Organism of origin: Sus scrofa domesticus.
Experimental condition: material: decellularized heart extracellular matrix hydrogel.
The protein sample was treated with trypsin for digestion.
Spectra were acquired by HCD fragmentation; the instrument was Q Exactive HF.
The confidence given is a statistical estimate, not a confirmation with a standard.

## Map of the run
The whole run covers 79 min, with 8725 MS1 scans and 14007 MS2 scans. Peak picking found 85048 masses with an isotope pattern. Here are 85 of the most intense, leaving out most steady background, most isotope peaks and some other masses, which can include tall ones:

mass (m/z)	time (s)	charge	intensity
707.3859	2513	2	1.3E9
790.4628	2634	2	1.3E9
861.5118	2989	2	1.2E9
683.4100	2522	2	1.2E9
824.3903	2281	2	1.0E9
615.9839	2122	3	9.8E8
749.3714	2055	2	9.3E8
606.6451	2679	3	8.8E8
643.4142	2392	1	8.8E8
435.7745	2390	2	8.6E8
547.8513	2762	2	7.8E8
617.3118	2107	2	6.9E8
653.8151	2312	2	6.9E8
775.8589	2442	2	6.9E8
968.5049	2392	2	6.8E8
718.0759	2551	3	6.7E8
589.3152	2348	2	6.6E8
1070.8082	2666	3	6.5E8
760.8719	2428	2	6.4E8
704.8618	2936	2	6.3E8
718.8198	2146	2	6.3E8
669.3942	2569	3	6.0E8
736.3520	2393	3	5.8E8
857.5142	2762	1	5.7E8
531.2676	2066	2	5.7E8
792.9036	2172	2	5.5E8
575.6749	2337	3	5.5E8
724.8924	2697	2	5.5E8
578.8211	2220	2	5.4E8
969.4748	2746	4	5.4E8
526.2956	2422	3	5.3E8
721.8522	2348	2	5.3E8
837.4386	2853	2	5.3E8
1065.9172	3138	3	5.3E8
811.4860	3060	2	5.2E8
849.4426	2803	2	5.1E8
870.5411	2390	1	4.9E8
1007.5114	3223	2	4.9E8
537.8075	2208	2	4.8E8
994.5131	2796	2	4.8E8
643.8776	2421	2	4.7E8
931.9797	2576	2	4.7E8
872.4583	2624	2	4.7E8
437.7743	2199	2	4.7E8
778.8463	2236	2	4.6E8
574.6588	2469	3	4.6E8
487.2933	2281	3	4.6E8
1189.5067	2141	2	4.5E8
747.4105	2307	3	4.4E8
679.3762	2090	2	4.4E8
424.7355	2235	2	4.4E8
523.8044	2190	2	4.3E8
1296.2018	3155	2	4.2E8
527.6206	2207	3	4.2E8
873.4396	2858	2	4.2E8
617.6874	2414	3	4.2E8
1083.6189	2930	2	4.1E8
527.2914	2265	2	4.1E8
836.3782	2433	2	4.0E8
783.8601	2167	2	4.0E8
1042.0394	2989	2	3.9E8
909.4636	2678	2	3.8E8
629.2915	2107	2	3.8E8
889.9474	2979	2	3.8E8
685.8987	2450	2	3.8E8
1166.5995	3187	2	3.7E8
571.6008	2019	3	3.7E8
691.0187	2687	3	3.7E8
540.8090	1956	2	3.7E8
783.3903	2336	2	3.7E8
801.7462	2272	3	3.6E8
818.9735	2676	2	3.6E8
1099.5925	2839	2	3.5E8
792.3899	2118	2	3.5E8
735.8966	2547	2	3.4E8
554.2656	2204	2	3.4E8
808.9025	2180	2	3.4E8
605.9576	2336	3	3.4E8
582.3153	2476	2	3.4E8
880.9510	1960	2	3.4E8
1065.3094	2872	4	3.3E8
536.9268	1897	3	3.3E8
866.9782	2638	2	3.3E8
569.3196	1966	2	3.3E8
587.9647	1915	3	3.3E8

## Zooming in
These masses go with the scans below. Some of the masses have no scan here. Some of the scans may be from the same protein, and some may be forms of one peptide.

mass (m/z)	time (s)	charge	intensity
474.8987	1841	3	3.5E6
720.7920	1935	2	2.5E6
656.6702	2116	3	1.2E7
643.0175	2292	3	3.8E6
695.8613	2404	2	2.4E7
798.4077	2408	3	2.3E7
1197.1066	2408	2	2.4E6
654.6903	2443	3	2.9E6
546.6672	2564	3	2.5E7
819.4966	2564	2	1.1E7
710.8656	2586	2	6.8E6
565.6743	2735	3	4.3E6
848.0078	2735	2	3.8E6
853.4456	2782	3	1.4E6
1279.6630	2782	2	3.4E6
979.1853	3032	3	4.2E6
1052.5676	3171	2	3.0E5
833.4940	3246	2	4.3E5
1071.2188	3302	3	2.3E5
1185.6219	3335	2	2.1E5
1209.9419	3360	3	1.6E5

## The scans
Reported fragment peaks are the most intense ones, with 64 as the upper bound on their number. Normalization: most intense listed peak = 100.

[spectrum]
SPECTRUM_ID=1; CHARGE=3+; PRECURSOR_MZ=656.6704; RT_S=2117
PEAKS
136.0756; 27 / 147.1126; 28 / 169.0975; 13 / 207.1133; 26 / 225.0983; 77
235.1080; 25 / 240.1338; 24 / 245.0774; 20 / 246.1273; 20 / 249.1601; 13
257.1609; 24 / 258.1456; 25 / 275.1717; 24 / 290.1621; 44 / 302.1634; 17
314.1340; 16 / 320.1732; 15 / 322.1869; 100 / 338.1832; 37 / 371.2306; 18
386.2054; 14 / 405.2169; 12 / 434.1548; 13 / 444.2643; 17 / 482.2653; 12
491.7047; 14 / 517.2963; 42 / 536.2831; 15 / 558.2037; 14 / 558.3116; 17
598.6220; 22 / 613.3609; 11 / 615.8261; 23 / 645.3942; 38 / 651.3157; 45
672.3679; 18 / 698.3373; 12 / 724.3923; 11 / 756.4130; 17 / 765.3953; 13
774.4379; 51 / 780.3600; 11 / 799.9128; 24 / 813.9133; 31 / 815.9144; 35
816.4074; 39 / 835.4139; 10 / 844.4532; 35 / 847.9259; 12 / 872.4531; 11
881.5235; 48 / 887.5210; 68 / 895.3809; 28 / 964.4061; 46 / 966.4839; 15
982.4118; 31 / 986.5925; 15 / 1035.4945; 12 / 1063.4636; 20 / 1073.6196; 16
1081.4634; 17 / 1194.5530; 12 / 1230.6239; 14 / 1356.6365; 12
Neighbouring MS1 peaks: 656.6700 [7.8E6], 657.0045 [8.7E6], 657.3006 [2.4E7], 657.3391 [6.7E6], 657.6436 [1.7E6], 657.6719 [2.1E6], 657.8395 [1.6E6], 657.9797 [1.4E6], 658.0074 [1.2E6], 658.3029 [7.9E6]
Annotated peaks:
mz,ion
225.0983,b2
887.5210,y7
774.4379,y6
964.4061,b9-H2O
651.3157,b6
517.2963,y4
645.3942,y5
338.1832,b3
815.9144,y14²⁺
982.4118,b9
895.3809,b8
147.1126,y1
258.1456,y2-NH3
257.1609,y2-H2O
275.1717,y2
1063.4636,b10-H2O
245.0774,internal DE
371.2306,internal LEK
444.2643,y7²⁺
1073.6196,y9
314.1340,internal PTD
986.5925,y8
320.1732,b3-H2O
536.2831,b5
386.2054,y3-H2O
491.7047,b9²⁺
558.2037,internal PTDED
1194.5530,b11
780.3600,b7
872.4531,y15²⁺
Proposed peptide: HSLPTDEDSVLEKLEQK
Certainty: 99%
Protein: Microtubule-associated protein (A0A480TI18)

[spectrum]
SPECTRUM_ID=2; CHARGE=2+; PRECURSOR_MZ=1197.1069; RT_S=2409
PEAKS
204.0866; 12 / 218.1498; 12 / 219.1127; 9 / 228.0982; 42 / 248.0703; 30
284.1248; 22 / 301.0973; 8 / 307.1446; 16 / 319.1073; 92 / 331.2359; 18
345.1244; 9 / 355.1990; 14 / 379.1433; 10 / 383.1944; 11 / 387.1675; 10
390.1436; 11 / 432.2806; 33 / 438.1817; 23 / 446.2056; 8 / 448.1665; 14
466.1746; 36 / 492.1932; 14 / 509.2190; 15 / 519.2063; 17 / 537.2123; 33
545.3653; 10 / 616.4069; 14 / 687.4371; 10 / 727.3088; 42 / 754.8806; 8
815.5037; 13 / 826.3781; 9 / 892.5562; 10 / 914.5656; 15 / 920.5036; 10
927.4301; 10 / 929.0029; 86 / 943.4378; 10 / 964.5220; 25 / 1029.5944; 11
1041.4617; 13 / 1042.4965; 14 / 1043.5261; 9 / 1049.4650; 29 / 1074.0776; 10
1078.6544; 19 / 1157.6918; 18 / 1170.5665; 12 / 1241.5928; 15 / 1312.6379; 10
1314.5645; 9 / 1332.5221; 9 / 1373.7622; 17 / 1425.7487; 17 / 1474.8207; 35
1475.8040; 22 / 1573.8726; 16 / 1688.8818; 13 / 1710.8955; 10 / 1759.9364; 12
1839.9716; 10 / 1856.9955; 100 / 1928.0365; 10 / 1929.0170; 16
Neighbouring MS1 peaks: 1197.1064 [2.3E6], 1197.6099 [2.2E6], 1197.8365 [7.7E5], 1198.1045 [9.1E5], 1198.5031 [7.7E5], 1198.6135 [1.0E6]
Annotated peaks:
mz,ion
1856.9955,y18
319.1073,b3
929.0029,y18²⁺
466.1746,b4
1474.8207,y14
537.2123,b5
432.2806,y4
248.0703,b2
964.5220,y19²⁺
438.1817,a4
284.1248,internal PAD
331.2359,y3
1157.6918,y11
519.2063,b5-H2O
1373.7622,y13
1573.8726,y15
914.5656,y9
509.2190,a5
448.1665,b4-H2O
616.4069,y6
815.5037,y8
218.1498,y2
1759.9364,y17
383.1944,internal PADV
1029.5944,y10
1839.9716,y18-NH3
379.1433,internal C[+57.0215]AF
687.4371,y7
545.3653,y5
1928.0365,y19
219.1127,internal AF
301.0973,b3-H2O
Proposed peptide: SC[+57.0215]AFAPADVTSEKDVQAALTLAK
Certainty: 99%
Protein: 3-hydroxyacyl-CoA dehydrogenase type-2 (HSD17B10, A0A8D1WB63)

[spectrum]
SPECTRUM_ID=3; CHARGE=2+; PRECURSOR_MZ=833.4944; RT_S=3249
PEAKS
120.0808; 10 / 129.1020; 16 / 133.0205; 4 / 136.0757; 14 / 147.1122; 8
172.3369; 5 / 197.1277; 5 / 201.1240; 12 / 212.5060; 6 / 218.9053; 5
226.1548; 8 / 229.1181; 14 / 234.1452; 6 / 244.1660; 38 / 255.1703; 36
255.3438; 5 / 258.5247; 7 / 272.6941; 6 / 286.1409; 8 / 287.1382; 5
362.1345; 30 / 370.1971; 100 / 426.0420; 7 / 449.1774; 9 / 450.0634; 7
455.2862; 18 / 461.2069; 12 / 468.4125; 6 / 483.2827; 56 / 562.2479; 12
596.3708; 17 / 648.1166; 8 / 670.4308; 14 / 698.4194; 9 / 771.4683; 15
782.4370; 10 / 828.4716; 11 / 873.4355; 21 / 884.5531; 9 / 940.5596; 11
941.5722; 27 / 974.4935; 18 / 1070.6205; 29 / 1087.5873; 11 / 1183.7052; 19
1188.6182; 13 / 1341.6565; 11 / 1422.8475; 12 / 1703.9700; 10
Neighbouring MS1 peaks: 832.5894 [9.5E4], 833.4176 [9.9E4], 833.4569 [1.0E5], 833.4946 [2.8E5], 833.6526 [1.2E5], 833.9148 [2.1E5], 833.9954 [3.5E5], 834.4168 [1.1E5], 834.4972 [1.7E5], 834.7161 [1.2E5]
Annotated peaks:
mz,ion
370.1971,b3
483.2827,b4
244.1660,y2
255.1703,b2
1070.6205,y10
941.5722,y9
1183.7052,y11
455.2862,a4
596.3708,b5
129.1020,y1-H2O
771.4683,y7
670.4308,y6
229.1181,internal LD
201.1240,internal LD-CO
1422.8475,b13
782.4370,b7
884.5531,y8
147.1122,y1
226.1548,y2-H2O
Proposed peptide: [+27.9949]-LLDLLEGLTGQKLPK
Certainty: 90%
Protein: Dystrophin (DMD, Q5GN48)

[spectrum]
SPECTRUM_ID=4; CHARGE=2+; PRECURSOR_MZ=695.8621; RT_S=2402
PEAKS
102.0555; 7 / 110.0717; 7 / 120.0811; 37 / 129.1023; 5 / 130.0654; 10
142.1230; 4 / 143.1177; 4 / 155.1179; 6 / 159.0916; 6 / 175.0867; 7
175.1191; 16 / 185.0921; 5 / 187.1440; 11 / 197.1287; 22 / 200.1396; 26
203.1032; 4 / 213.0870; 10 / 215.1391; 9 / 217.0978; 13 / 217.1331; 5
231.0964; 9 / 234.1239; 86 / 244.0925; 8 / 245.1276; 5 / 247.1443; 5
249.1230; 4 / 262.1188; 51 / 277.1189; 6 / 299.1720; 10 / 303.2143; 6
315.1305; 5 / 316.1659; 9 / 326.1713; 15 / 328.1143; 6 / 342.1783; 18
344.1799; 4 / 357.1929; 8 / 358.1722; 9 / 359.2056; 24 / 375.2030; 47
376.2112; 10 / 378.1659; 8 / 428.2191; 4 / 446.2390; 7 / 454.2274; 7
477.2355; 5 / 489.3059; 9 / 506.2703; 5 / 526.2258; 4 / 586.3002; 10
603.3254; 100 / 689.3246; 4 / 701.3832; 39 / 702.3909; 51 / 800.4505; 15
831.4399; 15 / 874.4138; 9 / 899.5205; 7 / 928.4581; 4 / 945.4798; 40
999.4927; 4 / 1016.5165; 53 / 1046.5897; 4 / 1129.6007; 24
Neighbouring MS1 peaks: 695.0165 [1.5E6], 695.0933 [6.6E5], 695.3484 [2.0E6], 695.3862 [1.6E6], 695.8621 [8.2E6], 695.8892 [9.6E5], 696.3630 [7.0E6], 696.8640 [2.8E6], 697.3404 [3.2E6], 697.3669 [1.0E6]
Annotated peaks:
mz,ion
603.3254,y5
234.1239,a2
1016.5165,y9
262.1188,b2
702.3909,y6
375.2030,b3
945.4798,y8
120.0811,imm(F)
1129.6007,y10
359.2056,y3
197.1287,internal VP
342.1783,y3-NH3
175.1191,y1
326.1713,internal Q[+0.9840]VP
831.4399,y7
586.3002,y5-NH3
299.1720,internal LAN
358.1722,b3-NH3
357.1929,b3-H2O
244.0925,internal NQ[+0.9840]
446.2390,b4
315.1305,internal ANQ[+0.9840]
245.1276,y2-NH3
185.0921,internal PS
506.2703,y4
928.4581,y8-NH3
689.3246,b6
999.4927,y9-NH3
Proposed peptide: NFLANQ[+0.9840]VPFPSR
Certainty: 98%
Protein: 3-hydroxyacyl-CoA dehydrogenase type-2 (HSD17B10, A0A8D1WB63)

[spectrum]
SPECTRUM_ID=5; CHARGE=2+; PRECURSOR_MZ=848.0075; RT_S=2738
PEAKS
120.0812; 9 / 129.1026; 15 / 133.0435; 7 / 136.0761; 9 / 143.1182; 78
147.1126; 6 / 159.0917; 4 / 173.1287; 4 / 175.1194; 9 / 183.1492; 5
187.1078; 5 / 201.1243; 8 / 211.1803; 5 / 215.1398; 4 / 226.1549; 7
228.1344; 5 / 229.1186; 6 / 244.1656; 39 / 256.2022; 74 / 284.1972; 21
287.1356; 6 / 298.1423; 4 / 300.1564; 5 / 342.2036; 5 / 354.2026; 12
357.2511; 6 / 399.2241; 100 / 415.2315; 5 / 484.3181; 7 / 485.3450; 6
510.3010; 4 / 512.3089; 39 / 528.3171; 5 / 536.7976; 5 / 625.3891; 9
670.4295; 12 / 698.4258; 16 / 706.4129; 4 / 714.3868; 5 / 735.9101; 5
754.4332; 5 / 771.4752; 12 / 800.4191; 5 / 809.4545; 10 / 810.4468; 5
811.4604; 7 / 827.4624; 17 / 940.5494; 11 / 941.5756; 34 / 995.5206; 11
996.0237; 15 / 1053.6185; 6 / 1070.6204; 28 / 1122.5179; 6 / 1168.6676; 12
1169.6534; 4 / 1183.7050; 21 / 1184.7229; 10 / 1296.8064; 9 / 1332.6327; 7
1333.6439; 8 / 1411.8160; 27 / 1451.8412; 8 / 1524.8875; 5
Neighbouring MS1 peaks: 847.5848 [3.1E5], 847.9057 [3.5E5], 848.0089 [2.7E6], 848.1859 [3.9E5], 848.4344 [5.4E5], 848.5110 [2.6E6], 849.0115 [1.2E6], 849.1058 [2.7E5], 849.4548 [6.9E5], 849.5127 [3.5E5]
Relative to scan 3, this peptide measures about 29.03 Da heavier. The peaks in common include scan 3's y1, y2, y6, y7, y9, y10 and y11. Shifted by that mass: scan 3's b2 to 284.1972, b3 to 399.2241, b4 to 512.3089, b5 to 625.3891, b7 to 811.4604.
Annotated peaks:
mz,ion
399.2241,b3
143.1182,a1
256.2022,a2
244.1656,y2
512.3089,b4
941.5756,y9
1070.6204,y10
1411.8160,y13
1183.7050,y11
284.1972,b2
129.1026,y1-H2O
771.4752,y7
670.4295,y6
625.3891,b5
1296.8064,y12
1451.8412,b13
201.1243,internal LD-CO
226.1549,y2-H2O
811.4604,b7
229.1186,internal LD
357.2511,y3
147.1126,y1
485.3450,y4
287.1356,internal TGQ
754.4332,b6
342.2036,internal LDL
300.1564,internal LEG
1524.8875,y14
415.2315,internal TGQK
215.1398,internal LT
706.4129,y13²⁺
Proposed peptide: [+57.0215]-LLDLLEGLTGQKLPK
Certainty: 85%
Protein: Dystrophin (DMD, Q5GN48)

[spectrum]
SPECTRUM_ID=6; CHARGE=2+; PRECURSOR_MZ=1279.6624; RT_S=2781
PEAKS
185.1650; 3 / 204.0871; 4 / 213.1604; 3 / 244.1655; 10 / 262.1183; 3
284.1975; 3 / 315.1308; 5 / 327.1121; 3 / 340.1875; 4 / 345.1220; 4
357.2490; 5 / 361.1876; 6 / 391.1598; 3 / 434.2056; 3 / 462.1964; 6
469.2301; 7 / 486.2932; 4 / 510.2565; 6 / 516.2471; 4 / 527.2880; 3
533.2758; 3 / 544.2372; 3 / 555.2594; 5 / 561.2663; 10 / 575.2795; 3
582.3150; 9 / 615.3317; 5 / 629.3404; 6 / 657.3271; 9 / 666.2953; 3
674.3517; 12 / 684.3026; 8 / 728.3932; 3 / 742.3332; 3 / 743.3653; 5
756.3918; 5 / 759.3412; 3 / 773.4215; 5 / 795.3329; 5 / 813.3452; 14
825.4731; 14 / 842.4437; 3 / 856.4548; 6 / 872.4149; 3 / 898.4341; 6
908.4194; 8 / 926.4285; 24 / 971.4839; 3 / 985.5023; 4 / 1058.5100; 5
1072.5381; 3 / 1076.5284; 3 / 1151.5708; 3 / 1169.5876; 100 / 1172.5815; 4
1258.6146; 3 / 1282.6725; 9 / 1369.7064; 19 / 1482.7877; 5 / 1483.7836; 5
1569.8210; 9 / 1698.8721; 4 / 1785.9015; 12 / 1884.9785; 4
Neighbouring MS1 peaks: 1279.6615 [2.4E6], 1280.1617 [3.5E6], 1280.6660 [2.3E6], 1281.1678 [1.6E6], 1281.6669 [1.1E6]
Annotated peaks:
mz,ion
1169.5876,y10
1369.7064,y12
825.4731,y7
1785.9015,y16
674.3517,b6
244.1655,y2
657.3271,b6-NH3
1282.6725,y11
1569.8210,y14
582.3150,internal PLEEL
684.3026,internal PSC[+57.0215]PLE
469.2301,internal PLEE
462.1964,internal AENF
510.2565,b5-NH3
361.1876,internal NFV
1483.7836,y13 13C
756.3918,b7-NH3
773.4215,b7
555.2594,internal PSC[+57.0215]PL
615.3317,y5
1482.7877,y13
357.2490,y3
1058.5100,b10-H2O
315.1308,internal AEN
486.2932,y4
345.1220,internal PSC[+57.0215]
340.1875,internal PLE
1698.8721,y15
1884.9785,y17
1172.5815,b11-NH3
985.5023,y8
391.1598,internal ENF
262.1183,internal NF
327.1121,internal PSC[+57.0215]-H2O
1151.5708,y10-H2O
213.1604,b2
185.1650,a2
527.2880,b5
284.1975,b3
1072.5381,y9
1076.5284,b10
971.4839,b9-H2O
842.4437,b8-H2O
Proposed peptide: LVAENFVSESLSIPSC[+57.0215]PLEELPK
Certainty: 99%
Protein: Microtubule-associated protein (A0A480TI18)

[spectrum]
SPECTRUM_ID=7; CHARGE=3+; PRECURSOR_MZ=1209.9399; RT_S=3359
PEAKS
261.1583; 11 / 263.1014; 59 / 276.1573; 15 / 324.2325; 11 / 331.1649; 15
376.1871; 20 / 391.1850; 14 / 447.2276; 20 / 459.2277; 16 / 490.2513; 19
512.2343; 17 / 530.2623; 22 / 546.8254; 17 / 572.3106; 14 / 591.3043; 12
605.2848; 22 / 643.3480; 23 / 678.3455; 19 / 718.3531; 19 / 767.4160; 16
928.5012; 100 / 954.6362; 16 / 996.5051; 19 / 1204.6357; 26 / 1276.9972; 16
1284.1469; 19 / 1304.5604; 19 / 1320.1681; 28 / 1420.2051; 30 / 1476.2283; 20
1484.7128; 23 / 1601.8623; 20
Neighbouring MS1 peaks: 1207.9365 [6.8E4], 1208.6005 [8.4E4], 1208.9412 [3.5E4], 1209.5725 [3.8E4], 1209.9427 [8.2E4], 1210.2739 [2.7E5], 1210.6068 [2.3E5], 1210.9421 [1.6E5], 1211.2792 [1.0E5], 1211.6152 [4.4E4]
Annotated peaks:
mz,ion
928.5012,y8
263.1014,b2
1204.6357,y10
643.3480,b6-H2O
605.2848,y5
530.2623,b5-H2O
376.1871,b3
447.2276,b4
718.3531,y6
1284.1469,y23²⁺
490.2513,y4
996.5051,y18²⁺
276.1573,y2
391.1850,y3
261.1583,internal FI
Proposed peptide: DFIATLEAEAFDDVVGETVGKTDYIPLLDVDEK
Certainty: 90%
Protein: Microtubule-associated protein (A0A480TI18)

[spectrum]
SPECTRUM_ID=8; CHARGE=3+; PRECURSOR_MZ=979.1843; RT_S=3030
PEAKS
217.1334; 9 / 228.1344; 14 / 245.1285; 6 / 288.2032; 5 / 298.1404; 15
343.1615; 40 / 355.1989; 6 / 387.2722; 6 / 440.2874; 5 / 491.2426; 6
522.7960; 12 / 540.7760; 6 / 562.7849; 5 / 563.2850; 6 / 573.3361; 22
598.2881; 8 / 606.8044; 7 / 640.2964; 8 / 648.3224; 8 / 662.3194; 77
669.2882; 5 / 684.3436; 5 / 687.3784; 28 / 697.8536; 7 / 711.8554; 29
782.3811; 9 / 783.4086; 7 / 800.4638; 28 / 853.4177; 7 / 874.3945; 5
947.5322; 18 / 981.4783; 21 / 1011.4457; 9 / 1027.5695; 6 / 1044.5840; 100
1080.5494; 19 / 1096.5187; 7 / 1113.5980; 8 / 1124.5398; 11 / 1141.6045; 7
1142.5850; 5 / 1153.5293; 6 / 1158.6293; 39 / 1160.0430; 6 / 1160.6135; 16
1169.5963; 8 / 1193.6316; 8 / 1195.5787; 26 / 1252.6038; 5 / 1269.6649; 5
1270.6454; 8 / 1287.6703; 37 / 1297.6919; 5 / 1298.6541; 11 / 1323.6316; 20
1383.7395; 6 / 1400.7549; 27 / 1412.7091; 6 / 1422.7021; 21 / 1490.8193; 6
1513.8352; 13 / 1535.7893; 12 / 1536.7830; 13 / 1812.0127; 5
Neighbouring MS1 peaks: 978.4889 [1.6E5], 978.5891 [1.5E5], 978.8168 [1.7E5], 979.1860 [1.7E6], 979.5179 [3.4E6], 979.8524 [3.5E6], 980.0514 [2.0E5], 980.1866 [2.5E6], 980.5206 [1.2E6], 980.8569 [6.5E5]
Annotated peaks:
mz,ion
1044.5840,y9
662.3194,b12²⁺
343.1615,b3
1158.6293,y10
1287.6703,y11
711.8554,b13²⁺
687.3784,y6
800.4638,y7
1400.7549,y12
1195.5787,b11
573.3361,y5
1422.7021,b13
1323.6316,b12
947.5322,y8
298.1404,internal PAE
228.1344,b2
1513.8352,y13
1536.7830,b14 13C
1535.7893,b14
522.7960,y9²⁺
1124.5398,b10
1011.4457,b9
217.1334,internal PF-CO
640.2964,b6
1270.6454,y11-NH3
598.2881,b11²⁺
1141.6045,y10-NH3
1383.7395,y12-NH3
245.1285,internal PF
387.2722,y3
1812.0127,y16
288.2032,y2
1269.6649,y11-H2O
874.3945,b8
Proposed peptide: [+57.0215]-LGDPAEYAHLAQVIIENPFLNGEVIR
Certainty: 70%
Protein: 3-hydroxyacyl-CoA dehydrogenase type-2 (HSD17B10, A0A8D1WB63), if the peptide is right

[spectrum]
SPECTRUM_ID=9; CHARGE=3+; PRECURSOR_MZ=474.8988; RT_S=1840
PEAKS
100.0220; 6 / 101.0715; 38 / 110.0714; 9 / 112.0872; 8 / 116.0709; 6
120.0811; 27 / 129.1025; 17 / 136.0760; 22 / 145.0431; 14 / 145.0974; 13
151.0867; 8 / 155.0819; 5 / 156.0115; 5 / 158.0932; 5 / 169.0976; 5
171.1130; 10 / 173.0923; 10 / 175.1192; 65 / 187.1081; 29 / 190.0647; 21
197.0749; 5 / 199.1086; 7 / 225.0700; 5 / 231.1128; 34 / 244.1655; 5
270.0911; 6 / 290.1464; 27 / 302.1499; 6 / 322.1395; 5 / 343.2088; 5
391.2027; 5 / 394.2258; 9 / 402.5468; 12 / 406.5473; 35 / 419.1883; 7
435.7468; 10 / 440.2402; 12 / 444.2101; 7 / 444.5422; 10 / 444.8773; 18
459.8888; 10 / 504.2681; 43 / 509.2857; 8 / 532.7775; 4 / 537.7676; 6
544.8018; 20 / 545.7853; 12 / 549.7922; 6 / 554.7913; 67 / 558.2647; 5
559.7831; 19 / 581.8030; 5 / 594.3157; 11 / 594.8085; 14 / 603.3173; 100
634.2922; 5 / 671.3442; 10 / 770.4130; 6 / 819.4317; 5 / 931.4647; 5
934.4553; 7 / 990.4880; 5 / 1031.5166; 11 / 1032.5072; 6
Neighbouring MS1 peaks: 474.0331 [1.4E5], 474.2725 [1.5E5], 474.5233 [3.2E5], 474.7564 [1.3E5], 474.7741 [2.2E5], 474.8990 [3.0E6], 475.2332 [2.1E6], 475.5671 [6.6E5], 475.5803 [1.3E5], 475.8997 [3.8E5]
Annotated peaks: no assignments
Proposed peptide: no peptide assigned

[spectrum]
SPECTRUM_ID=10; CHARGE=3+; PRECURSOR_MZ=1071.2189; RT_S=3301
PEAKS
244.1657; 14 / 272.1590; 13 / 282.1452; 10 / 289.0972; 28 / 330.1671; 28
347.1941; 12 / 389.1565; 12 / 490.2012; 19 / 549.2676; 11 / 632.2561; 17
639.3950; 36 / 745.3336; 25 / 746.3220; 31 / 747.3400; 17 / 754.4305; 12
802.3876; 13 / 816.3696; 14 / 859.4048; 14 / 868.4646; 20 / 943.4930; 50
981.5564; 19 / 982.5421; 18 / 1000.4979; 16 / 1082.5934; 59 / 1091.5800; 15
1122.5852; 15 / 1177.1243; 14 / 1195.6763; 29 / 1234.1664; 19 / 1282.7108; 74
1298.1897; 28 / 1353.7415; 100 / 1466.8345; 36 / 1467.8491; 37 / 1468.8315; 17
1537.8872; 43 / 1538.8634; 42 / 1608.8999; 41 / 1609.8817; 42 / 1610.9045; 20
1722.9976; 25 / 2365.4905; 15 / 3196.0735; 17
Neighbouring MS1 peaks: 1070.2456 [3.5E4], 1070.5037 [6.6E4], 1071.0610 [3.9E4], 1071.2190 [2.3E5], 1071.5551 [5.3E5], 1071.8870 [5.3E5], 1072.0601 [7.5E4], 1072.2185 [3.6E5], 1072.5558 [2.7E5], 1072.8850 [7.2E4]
Annotated peaks:
mz,ion
1353.7415,y12
1282.7108,y11
1082.5934,y9
1537.8872,y14
1608.8999,y15
1467.8491,y13 13C
639.3950,y5
1466.8345,y13
746.3220,b7
1195.6763,y10
330.1671,b3
289.0972,internal C[+57.0215]Q
868.4646,y7
981.5564,y8
490.2012,b4
859.4048,b8
1177.1243,y21²⁺
272.1590,internal IAS
754.4305,y6
Proposed peptide: TDIC[+57.0215]QGALGDC[+57.0215]WLLAAIASLTLNDTLLHR
Certainty: 99%
Protein: Calpain-1 catalytic subunit (CAPN1, P35750)

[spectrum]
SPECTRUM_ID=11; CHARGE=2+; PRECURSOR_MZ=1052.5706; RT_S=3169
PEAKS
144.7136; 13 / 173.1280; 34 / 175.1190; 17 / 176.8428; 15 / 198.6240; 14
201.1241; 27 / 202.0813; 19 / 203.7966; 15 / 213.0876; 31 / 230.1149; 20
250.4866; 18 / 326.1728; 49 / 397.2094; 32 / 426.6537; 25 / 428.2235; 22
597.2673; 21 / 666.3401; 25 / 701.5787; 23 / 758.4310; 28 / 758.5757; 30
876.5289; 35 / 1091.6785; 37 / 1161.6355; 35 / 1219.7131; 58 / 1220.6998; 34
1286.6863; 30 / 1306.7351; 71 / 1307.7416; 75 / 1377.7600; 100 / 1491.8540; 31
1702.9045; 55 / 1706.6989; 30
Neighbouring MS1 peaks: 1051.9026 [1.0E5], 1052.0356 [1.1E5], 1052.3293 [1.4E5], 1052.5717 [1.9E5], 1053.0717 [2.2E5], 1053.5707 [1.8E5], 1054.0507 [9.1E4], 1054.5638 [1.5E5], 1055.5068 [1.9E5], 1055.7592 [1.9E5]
Annotated peaks:
mz,ion
1377.7600,y12
1307.7416,y11 13C
1306.7351,y11
1219.7131,y10
1702.9045,y15
326.1728,internal PDI
876.5289,y7
173.1280,a2
397.2094,internal PDIA
201.1241,b2
175.1190,y1
Proposed peptide: SLSNPDIASETLTLLNFLR
Certainty: 90%
Protein: Rho guanine nucleotide exchange factor 17 (A0A8D1X2X6)

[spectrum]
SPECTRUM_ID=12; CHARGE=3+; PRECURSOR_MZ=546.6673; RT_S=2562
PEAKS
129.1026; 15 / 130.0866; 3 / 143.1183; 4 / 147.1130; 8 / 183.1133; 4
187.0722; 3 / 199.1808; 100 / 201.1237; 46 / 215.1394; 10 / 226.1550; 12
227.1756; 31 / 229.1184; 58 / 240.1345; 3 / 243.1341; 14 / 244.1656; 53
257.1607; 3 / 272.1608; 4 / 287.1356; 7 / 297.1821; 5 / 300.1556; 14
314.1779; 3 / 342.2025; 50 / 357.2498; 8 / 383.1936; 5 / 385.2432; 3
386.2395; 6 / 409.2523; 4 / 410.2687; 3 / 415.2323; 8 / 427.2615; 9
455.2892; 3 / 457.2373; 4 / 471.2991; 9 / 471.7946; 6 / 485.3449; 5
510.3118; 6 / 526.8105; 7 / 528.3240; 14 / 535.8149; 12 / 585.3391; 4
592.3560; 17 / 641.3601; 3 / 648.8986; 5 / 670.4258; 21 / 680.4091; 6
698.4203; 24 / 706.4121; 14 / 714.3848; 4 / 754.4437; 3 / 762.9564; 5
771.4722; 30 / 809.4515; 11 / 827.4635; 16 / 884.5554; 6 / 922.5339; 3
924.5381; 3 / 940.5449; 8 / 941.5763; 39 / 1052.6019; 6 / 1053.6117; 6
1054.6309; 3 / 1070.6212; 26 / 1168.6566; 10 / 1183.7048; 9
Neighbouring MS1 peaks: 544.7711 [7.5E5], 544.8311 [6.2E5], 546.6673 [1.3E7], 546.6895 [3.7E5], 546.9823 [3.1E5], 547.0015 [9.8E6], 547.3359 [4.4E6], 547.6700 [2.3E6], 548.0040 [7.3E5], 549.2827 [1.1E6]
Against scan 5, the neutral mass is about 57.02 Da lighter. Shared peaks include that scan's y3, y4, y6, y7, y9, y10, y11 and y13²⁺. Moved by the same mass: that scan's b2 to 227.1756, b3 to 342.2025, b4 to 455.2892.
Annotated peaks:
mz,ion
199.1808,a2
229.1184,internal LD
244.1656,y2
342.2025,b3
201.1237,internal LD-CO
941.5763,y9
227.1756,b2
771.4722,y7
1070.6212,y10
670.4258,y6
592.3560,y11²⁺
129.1026,y1-H2O
243.1341,internal LE
300.1556,internal LEG
706.4121,y13²⁺
226.1550,y2-H2O
535.8149,y10²⁺
215.1394,internal LT
1183.7048,y11
147.1130,y1
357.2498,y3
415.2323,internal TGQK
287.1356,internal TGQ
526.8105,y10-H2O²⁺
884.5554,y8
1053.6117,y10-H2O 13C
1052.6019,y10-H2O
386.2395,y7²⁺
648.8986,y12²⁺
762.9564,y14²⁺
485.3449,y4
272.1608,internal GLT
455.2892,b4
130.0866,y1-NH3
257.1607,internal QK
187.0722,internal EG
Proposed peptide: LLDLLEGLTGQKLPK
Certainty: 99%
Protein: Dystrophin (DMD, Q5GN48)

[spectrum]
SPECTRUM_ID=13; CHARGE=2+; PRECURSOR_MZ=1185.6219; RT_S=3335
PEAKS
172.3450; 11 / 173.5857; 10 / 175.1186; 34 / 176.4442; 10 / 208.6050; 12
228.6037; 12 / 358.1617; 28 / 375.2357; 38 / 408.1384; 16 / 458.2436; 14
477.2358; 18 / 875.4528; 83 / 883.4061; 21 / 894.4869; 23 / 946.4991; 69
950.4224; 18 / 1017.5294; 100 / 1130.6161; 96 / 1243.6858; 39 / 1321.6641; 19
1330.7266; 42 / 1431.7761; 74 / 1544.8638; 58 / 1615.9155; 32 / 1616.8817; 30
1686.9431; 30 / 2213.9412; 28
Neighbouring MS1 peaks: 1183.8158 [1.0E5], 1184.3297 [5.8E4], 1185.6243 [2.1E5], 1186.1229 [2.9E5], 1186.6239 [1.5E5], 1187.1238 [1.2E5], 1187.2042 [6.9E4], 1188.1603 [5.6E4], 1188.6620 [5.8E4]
Annotated peaks:
mz,ion
1017.5294,y10
1130.6161,y11
875.4528,y8
1431.7761,y14
946.4991,y9
1544.8638,y15
1330.7266,y13
1243.6858,y12
375.2357,y3
175.1186,y1
1615.9155,y16
1686.9431,y17
358.1617,internal DEL
477.2358,internal ELYA
408.1384,b3
Proposed peptide: YDELYAALTSLLAAGSQLDTVR
Certainty: 90%
Protein: UBR-type domain-containing protein (A0A8D0W8Q6)

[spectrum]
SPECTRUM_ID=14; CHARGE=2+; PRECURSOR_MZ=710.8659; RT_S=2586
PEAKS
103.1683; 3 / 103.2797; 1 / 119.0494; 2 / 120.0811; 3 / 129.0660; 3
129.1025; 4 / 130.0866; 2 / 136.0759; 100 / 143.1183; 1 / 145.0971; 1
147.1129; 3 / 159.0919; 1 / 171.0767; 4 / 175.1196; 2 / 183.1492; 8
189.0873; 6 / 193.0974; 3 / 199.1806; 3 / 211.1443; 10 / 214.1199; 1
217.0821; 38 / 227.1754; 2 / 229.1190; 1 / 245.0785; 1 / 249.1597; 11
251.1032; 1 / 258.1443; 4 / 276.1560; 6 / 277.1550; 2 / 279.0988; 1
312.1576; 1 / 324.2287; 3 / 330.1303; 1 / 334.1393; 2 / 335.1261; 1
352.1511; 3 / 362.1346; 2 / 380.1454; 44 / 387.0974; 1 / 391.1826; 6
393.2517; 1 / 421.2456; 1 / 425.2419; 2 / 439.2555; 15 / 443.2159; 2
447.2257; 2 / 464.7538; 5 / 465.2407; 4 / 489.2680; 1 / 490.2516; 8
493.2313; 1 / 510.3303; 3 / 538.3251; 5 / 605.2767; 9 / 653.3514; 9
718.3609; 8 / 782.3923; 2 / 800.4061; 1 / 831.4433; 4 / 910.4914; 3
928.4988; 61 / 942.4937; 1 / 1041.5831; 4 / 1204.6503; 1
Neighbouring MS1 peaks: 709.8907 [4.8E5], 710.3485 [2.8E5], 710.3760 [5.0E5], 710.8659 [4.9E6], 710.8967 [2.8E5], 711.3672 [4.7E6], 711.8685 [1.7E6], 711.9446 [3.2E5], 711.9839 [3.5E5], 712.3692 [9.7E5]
Against scan 7, this peptide measures about 2207.08 Da lighter. The peaks in common include scan 7's y2, y3, y4, y5, y6, y8 and y10.
Annotated peaks:
mz,ion
136.0759,imm(Y)
928.4988,y8
380.1454,b3
217.0821,b2
439.2555,internal PLLD
249.1597,internal YI-CO
211.1443,internal IP
605.2767,y5
653.3514,internal PLLDVD
490.2516,y4
718.3609,y6
183.1492,internal IP-CO
276.1560,y2
189.0873,a2
391.1826,y3
538.3251,internal PLLDV
464.7538,y8²⁺
129.1025,y1-H2O
258.1443,y2-H2O
831.4433,y7
1041.5831,y9
147.1129,y1
324.2287,internal IPL
910.4914,y8-H2O
199.1806,internal LL-CO
352.1511,a3
277.1550,internal YI
362.1346,b3-H2O
227.1754,internal LL
443.2159,internal LDVD
130.0866,y1-NH3
1204.6503,y10
251.1032,internal DY-CO
229.1190,internal LD
279.0988,internal DY
245.0785,internal DE
330.1303,internal DVD
493.2313,b4
Proposed peptide: TDYIPLLDVDEK
Certainty: 99%
Protein: Microtubule-associated protein (A0A480TI18)

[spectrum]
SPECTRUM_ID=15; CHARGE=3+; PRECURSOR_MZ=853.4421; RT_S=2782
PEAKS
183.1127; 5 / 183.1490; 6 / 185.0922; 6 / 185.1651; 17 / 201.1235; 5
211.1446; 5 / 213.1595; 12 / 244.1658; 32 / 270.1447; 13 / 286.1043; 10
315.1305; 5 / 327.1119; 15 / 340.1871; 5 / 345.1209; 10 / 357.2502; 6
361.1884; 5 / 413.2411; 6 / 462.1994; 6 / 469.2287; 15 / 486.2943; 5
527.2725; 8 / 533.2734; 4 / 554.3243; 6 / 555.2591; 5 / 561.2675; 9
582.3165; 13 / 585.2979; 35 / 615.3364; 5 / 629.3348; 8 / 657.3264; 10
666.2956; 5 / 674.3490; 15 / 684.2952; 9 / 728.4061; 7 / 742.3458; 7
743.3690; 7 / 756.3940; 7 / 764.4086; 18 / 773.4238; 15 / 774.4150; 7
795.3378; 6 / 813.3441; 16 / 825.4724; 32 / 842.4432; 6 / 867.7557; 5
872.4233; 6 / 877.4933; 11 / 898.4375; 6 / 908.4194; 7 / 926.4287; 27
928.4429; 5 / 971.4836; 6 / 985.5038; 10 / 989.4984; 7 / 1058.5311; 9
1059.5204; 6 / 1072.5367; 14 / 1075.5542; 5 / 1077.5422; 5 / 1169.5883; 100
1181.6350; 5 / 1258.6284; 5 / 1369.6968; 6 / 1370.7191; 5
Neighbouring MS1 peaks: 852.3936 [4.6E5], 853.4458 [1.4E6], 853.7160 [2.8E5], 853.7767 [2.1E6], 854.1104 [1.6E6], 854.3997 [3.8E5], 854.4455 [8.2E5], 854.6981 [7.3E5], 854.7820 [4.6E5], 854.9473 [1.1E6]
Same neutral mass as scan 6, in a different charge state and at about the same time. Recurring here: scan 6's y3, y4, y5, y7, y8, y9, y10 and y12.
Annotated peaks:
mz,ion
1169.5883,y10
585.2979,y10²⁺
825.4724,y7
244.1658,y2
185.1651,a2
327.1119,internal PSC[+57.0215]-H2O
469.2287,internal PLEE
773.4238,b7
674.3490,b6
1072.5367,y9
582.3165,internal PLEEL
213.1595,b2
985.5038,y8
345.1209,internal PSC[+57.0215]
657.3264,b6-NH3
1058.5311,b10-H2O
756.3940,b7-NH3
989.4984,b9
842.4432,b8-H2O
462.1994,internal AENF
413.2411,b4
971.4836,b9-H2O
185.0922,internal PS
357.2502,y3
183.1490,internal IP-CO
1369.6968,y12
1258.6284,b12-H2O
615.3364,y5
201.1235,internal SL
315.1305,internal AEN
486.2943,y4
211.1446,internal IP
340.1871,internal PLE
555.2591,internal PSC[+57.0215]PL
361.1884,internal NFV
183.1127,internal SL-H2O
Proposed peptide: LVAENFVSESLSIPSC[+57.0215]PLEELPK
Certainty: 99%
Protein: Microtubule-associated protein (A0A480TI18)

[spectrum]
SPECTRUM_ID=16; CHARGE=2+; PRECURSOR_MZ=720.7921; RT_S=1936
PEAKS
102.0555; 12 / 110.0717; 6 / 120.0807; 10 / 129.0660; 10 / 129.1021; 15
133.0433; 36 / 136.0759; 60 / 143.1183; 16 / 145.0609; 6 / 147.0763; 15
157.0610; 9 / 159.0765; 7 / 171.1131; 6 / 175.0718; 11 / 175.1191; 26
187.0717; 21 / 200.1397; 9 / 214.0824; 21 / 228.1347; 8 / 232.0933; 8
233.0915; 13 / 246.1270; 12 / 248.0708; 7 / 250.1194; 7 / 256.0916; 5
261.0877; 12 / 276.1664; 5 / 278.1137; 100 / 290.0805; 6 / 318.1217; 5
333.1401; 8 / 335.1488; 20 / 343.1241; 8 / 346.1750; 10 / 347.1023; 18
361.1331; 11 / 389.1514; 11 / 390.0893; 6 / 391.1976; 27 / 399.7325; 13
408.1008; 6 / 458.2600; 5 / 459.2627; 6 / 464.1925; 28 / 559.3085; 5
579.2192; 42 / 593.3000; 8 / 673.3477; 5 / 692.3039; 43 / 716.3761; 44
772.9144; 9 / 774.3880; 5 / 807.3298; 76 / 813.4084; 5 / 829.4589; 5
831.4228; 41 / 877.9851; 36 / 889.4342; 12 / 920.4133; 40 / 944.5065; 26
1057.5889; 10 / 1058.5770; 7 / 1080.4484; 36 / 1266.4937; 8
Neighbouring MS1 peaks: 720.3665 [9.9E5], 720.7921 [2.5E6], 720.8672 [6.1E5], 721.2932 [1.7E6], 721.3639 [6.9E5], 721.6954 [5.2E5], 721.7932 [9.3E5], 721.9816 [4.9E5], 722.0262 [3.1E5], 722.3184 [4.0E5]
Annotated peaks:
mz,ion
807.3298,y6
692.3039,y5
579.2192,y4
920.4133,y7
133.0433,imm(C(cam))
1080.4484,y8
464.1925,y3
175.1191,y1
214.0824,b3-H2O
335.1488,y2
347.1023,internal GQ[+0.9840]C[+57.0215]
147.0763,a2
102.0555,imm(E)
175.0718,b2
361.1331,b4
389.1514,internal C[+57.0215]LD
157.0610,b2-H2O
232.0933,b3
343.1241,b4-H2O
333.1401,a4
318.1217,y2-NH3
Proposed peptide: SSGQ[+0.9840]C[+57.0215]LDIDEC[+57.0215]R
Certainty: 99%
Protein: Fibulin-5 (A0A480VMY9)

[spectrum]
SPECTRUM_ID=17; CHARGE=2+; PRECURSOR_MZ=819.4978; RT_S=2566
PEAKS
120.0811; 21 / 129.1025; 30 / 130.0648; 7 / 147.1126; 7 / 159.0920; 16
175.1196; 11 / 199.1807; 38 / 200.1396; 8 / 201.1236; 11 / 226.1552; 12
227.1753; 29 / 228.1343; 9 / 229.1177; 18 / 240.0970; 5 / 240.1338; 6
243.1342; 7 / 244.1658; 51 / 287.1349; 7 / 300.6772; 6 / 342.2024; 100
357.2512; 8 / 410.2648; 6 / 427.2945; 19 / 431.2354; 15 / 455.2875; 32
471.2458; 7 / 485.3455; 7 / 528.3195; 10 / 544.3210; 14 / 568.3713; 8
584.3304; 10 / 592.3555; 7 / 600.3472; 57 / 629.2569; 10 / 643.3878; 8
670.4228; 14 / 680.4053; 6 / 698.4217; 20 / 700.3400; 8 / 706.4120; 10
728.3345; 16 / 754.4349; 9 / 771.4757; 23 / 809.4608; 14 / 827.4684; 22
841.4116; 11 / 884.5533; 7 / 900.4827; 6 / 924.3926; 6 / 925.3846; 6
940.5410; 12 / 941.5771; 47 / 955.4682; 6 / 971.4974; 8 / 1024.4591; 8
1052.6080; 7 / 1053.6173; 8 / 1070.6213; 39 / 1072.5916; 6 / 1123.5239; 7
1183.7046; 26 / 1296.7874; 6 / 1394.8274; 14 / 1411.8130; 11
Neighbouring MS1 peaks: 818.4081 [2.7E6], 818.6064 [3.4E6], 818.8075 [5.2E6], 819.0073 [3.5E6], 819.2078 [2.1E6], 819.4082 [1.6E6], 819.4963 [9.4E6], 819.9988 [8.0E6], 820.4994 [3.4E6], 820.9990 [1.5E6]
The same neutral mass as scan 12, at another charge and at about the same time. Shared peaks include scan 12's y6, y7, y8, y9, y10, y11, y11²⁺ and y13²⁺.
Annotated peaks:
mz,ion
342.2024,b3
244.1658,y2
941.5771,y9
1070.6213,y10
199.1807,a2
455.2875,b4
129.1025,y1-H2O
227.1753,b2
1183.7046,y11
771.4757,y7
427.2945,a4
229.1177,internal LD
1394.8274,b13
670.4228,y6
226.1552,y2-H2O
1411.8130,y13
201.1236,internal LD-CO
706.4120,y13²⁺
754.4349,b7
357.2512,y3
568.3713,b5
1053.6173,y10-H2O 13C
287.1349,internal TGQ
471.2458,internal DLLE
147.1126,y1
592.3555,y11²⁺
485.3455,y4
243.1342,internal LE
884.5533,y8
1052.6080,y10-H2O
1296.7874,y12
Proposed peptide: LLDLLEGLTGQKLPK
Certainty: 99%
Protein: Dystrophin (DMD, Q5GN48)

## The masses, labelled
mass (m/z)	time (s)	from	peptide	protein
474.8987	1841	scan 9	unassigned	-
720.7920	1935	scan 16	SSGQ[+0.9840]C[+57.0215]LDIDEC[+57.0215]R	Fibulin-5 (A0A480VMY9)
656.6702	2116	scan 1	HSLPTDEDSVLEKLEQK	Microtubule-associated protein (A0A480TI18)
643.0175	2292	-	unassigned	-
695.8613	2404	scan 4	NFLANQ[+0.9840]VPFPSR	HSD17B10
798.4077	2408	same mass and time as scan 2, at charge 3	SC[+57.0215]AFAPADVTSEKDVQAALTLAK	HSD17B10
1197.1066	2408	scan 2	SC[+57.0215]AFAPADVTSEKDVQAALTLAK	HSD17B10
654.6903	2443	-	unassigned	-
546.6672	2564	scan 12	LLDLLEGLTGQKLPK	DMD
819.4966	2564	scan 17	LLDLLEGLTGQKLPK	DMD
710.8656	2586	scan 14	TDYIPLLDVDEK	Microtubule-associated protein (A0A480TI18)
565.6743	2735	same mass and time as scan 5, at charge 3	[+57.0215]-LLDLLEGLTGQKLPK	DMD
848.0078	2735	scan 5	[+57.0215]-LLDLLEGLTGQKLPK	DMD
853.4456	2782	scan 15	LVAENFVSESLSIPSC[+57.0215]PLEELPK	Microtubule-associated protein (A0A480TI18)
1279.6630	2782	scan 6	LVAENFVSESLSIPSC[+57.0215]PLEELPK	Microtubule-associated protein (A0A480TI18)
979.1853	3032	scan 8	[+57.0215]-LGDPAEYAHLAQVIIENPFLNGEVIR (uncertain)	HSD17B10, if the peptide is right
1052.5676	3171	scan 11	SLSNPDIASETLTLLNFLR	Rho guanine nucleotide exchange factor 17 (A0A8D1X2X6)
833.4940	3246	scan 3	[+27.9949]-LLDLLEGLTGQKLPK	DMD
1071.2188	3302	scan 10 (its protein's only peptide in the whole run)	TDIC[+57.0215]QGALGDC[+57.0215]WLLAAIASLTLNDTLLHR	CAPN1 (rests on one peptide)
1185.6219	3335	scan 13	YDELYAALTSLLAAGSQLDTVR	UBR-type domain-containing protein (A0A8D0W8Q6)
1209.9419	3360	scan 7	DFIATLEAEAFDDVVGETVGKTDYIPLLDVDEK	Microtubule-associated protein (A0A480TI18)

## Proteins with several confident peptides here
- Scans 1, 6, 7, 14 and 15: 4 peptides of Microtubule-associated protein (A0A480TI18). These scans cover residues 24-56, 600-616 and 803-825 of its 2298 residues.
- Scans 2 and 4: 2 peptides of 3-hydroxyacyl-CoA dehydrogenase type-2 (HSD17B10, A0A8D1WB63). These scans cover residues 89-111 and 247-258 of its 293 residues. Scan 8 may belong here too.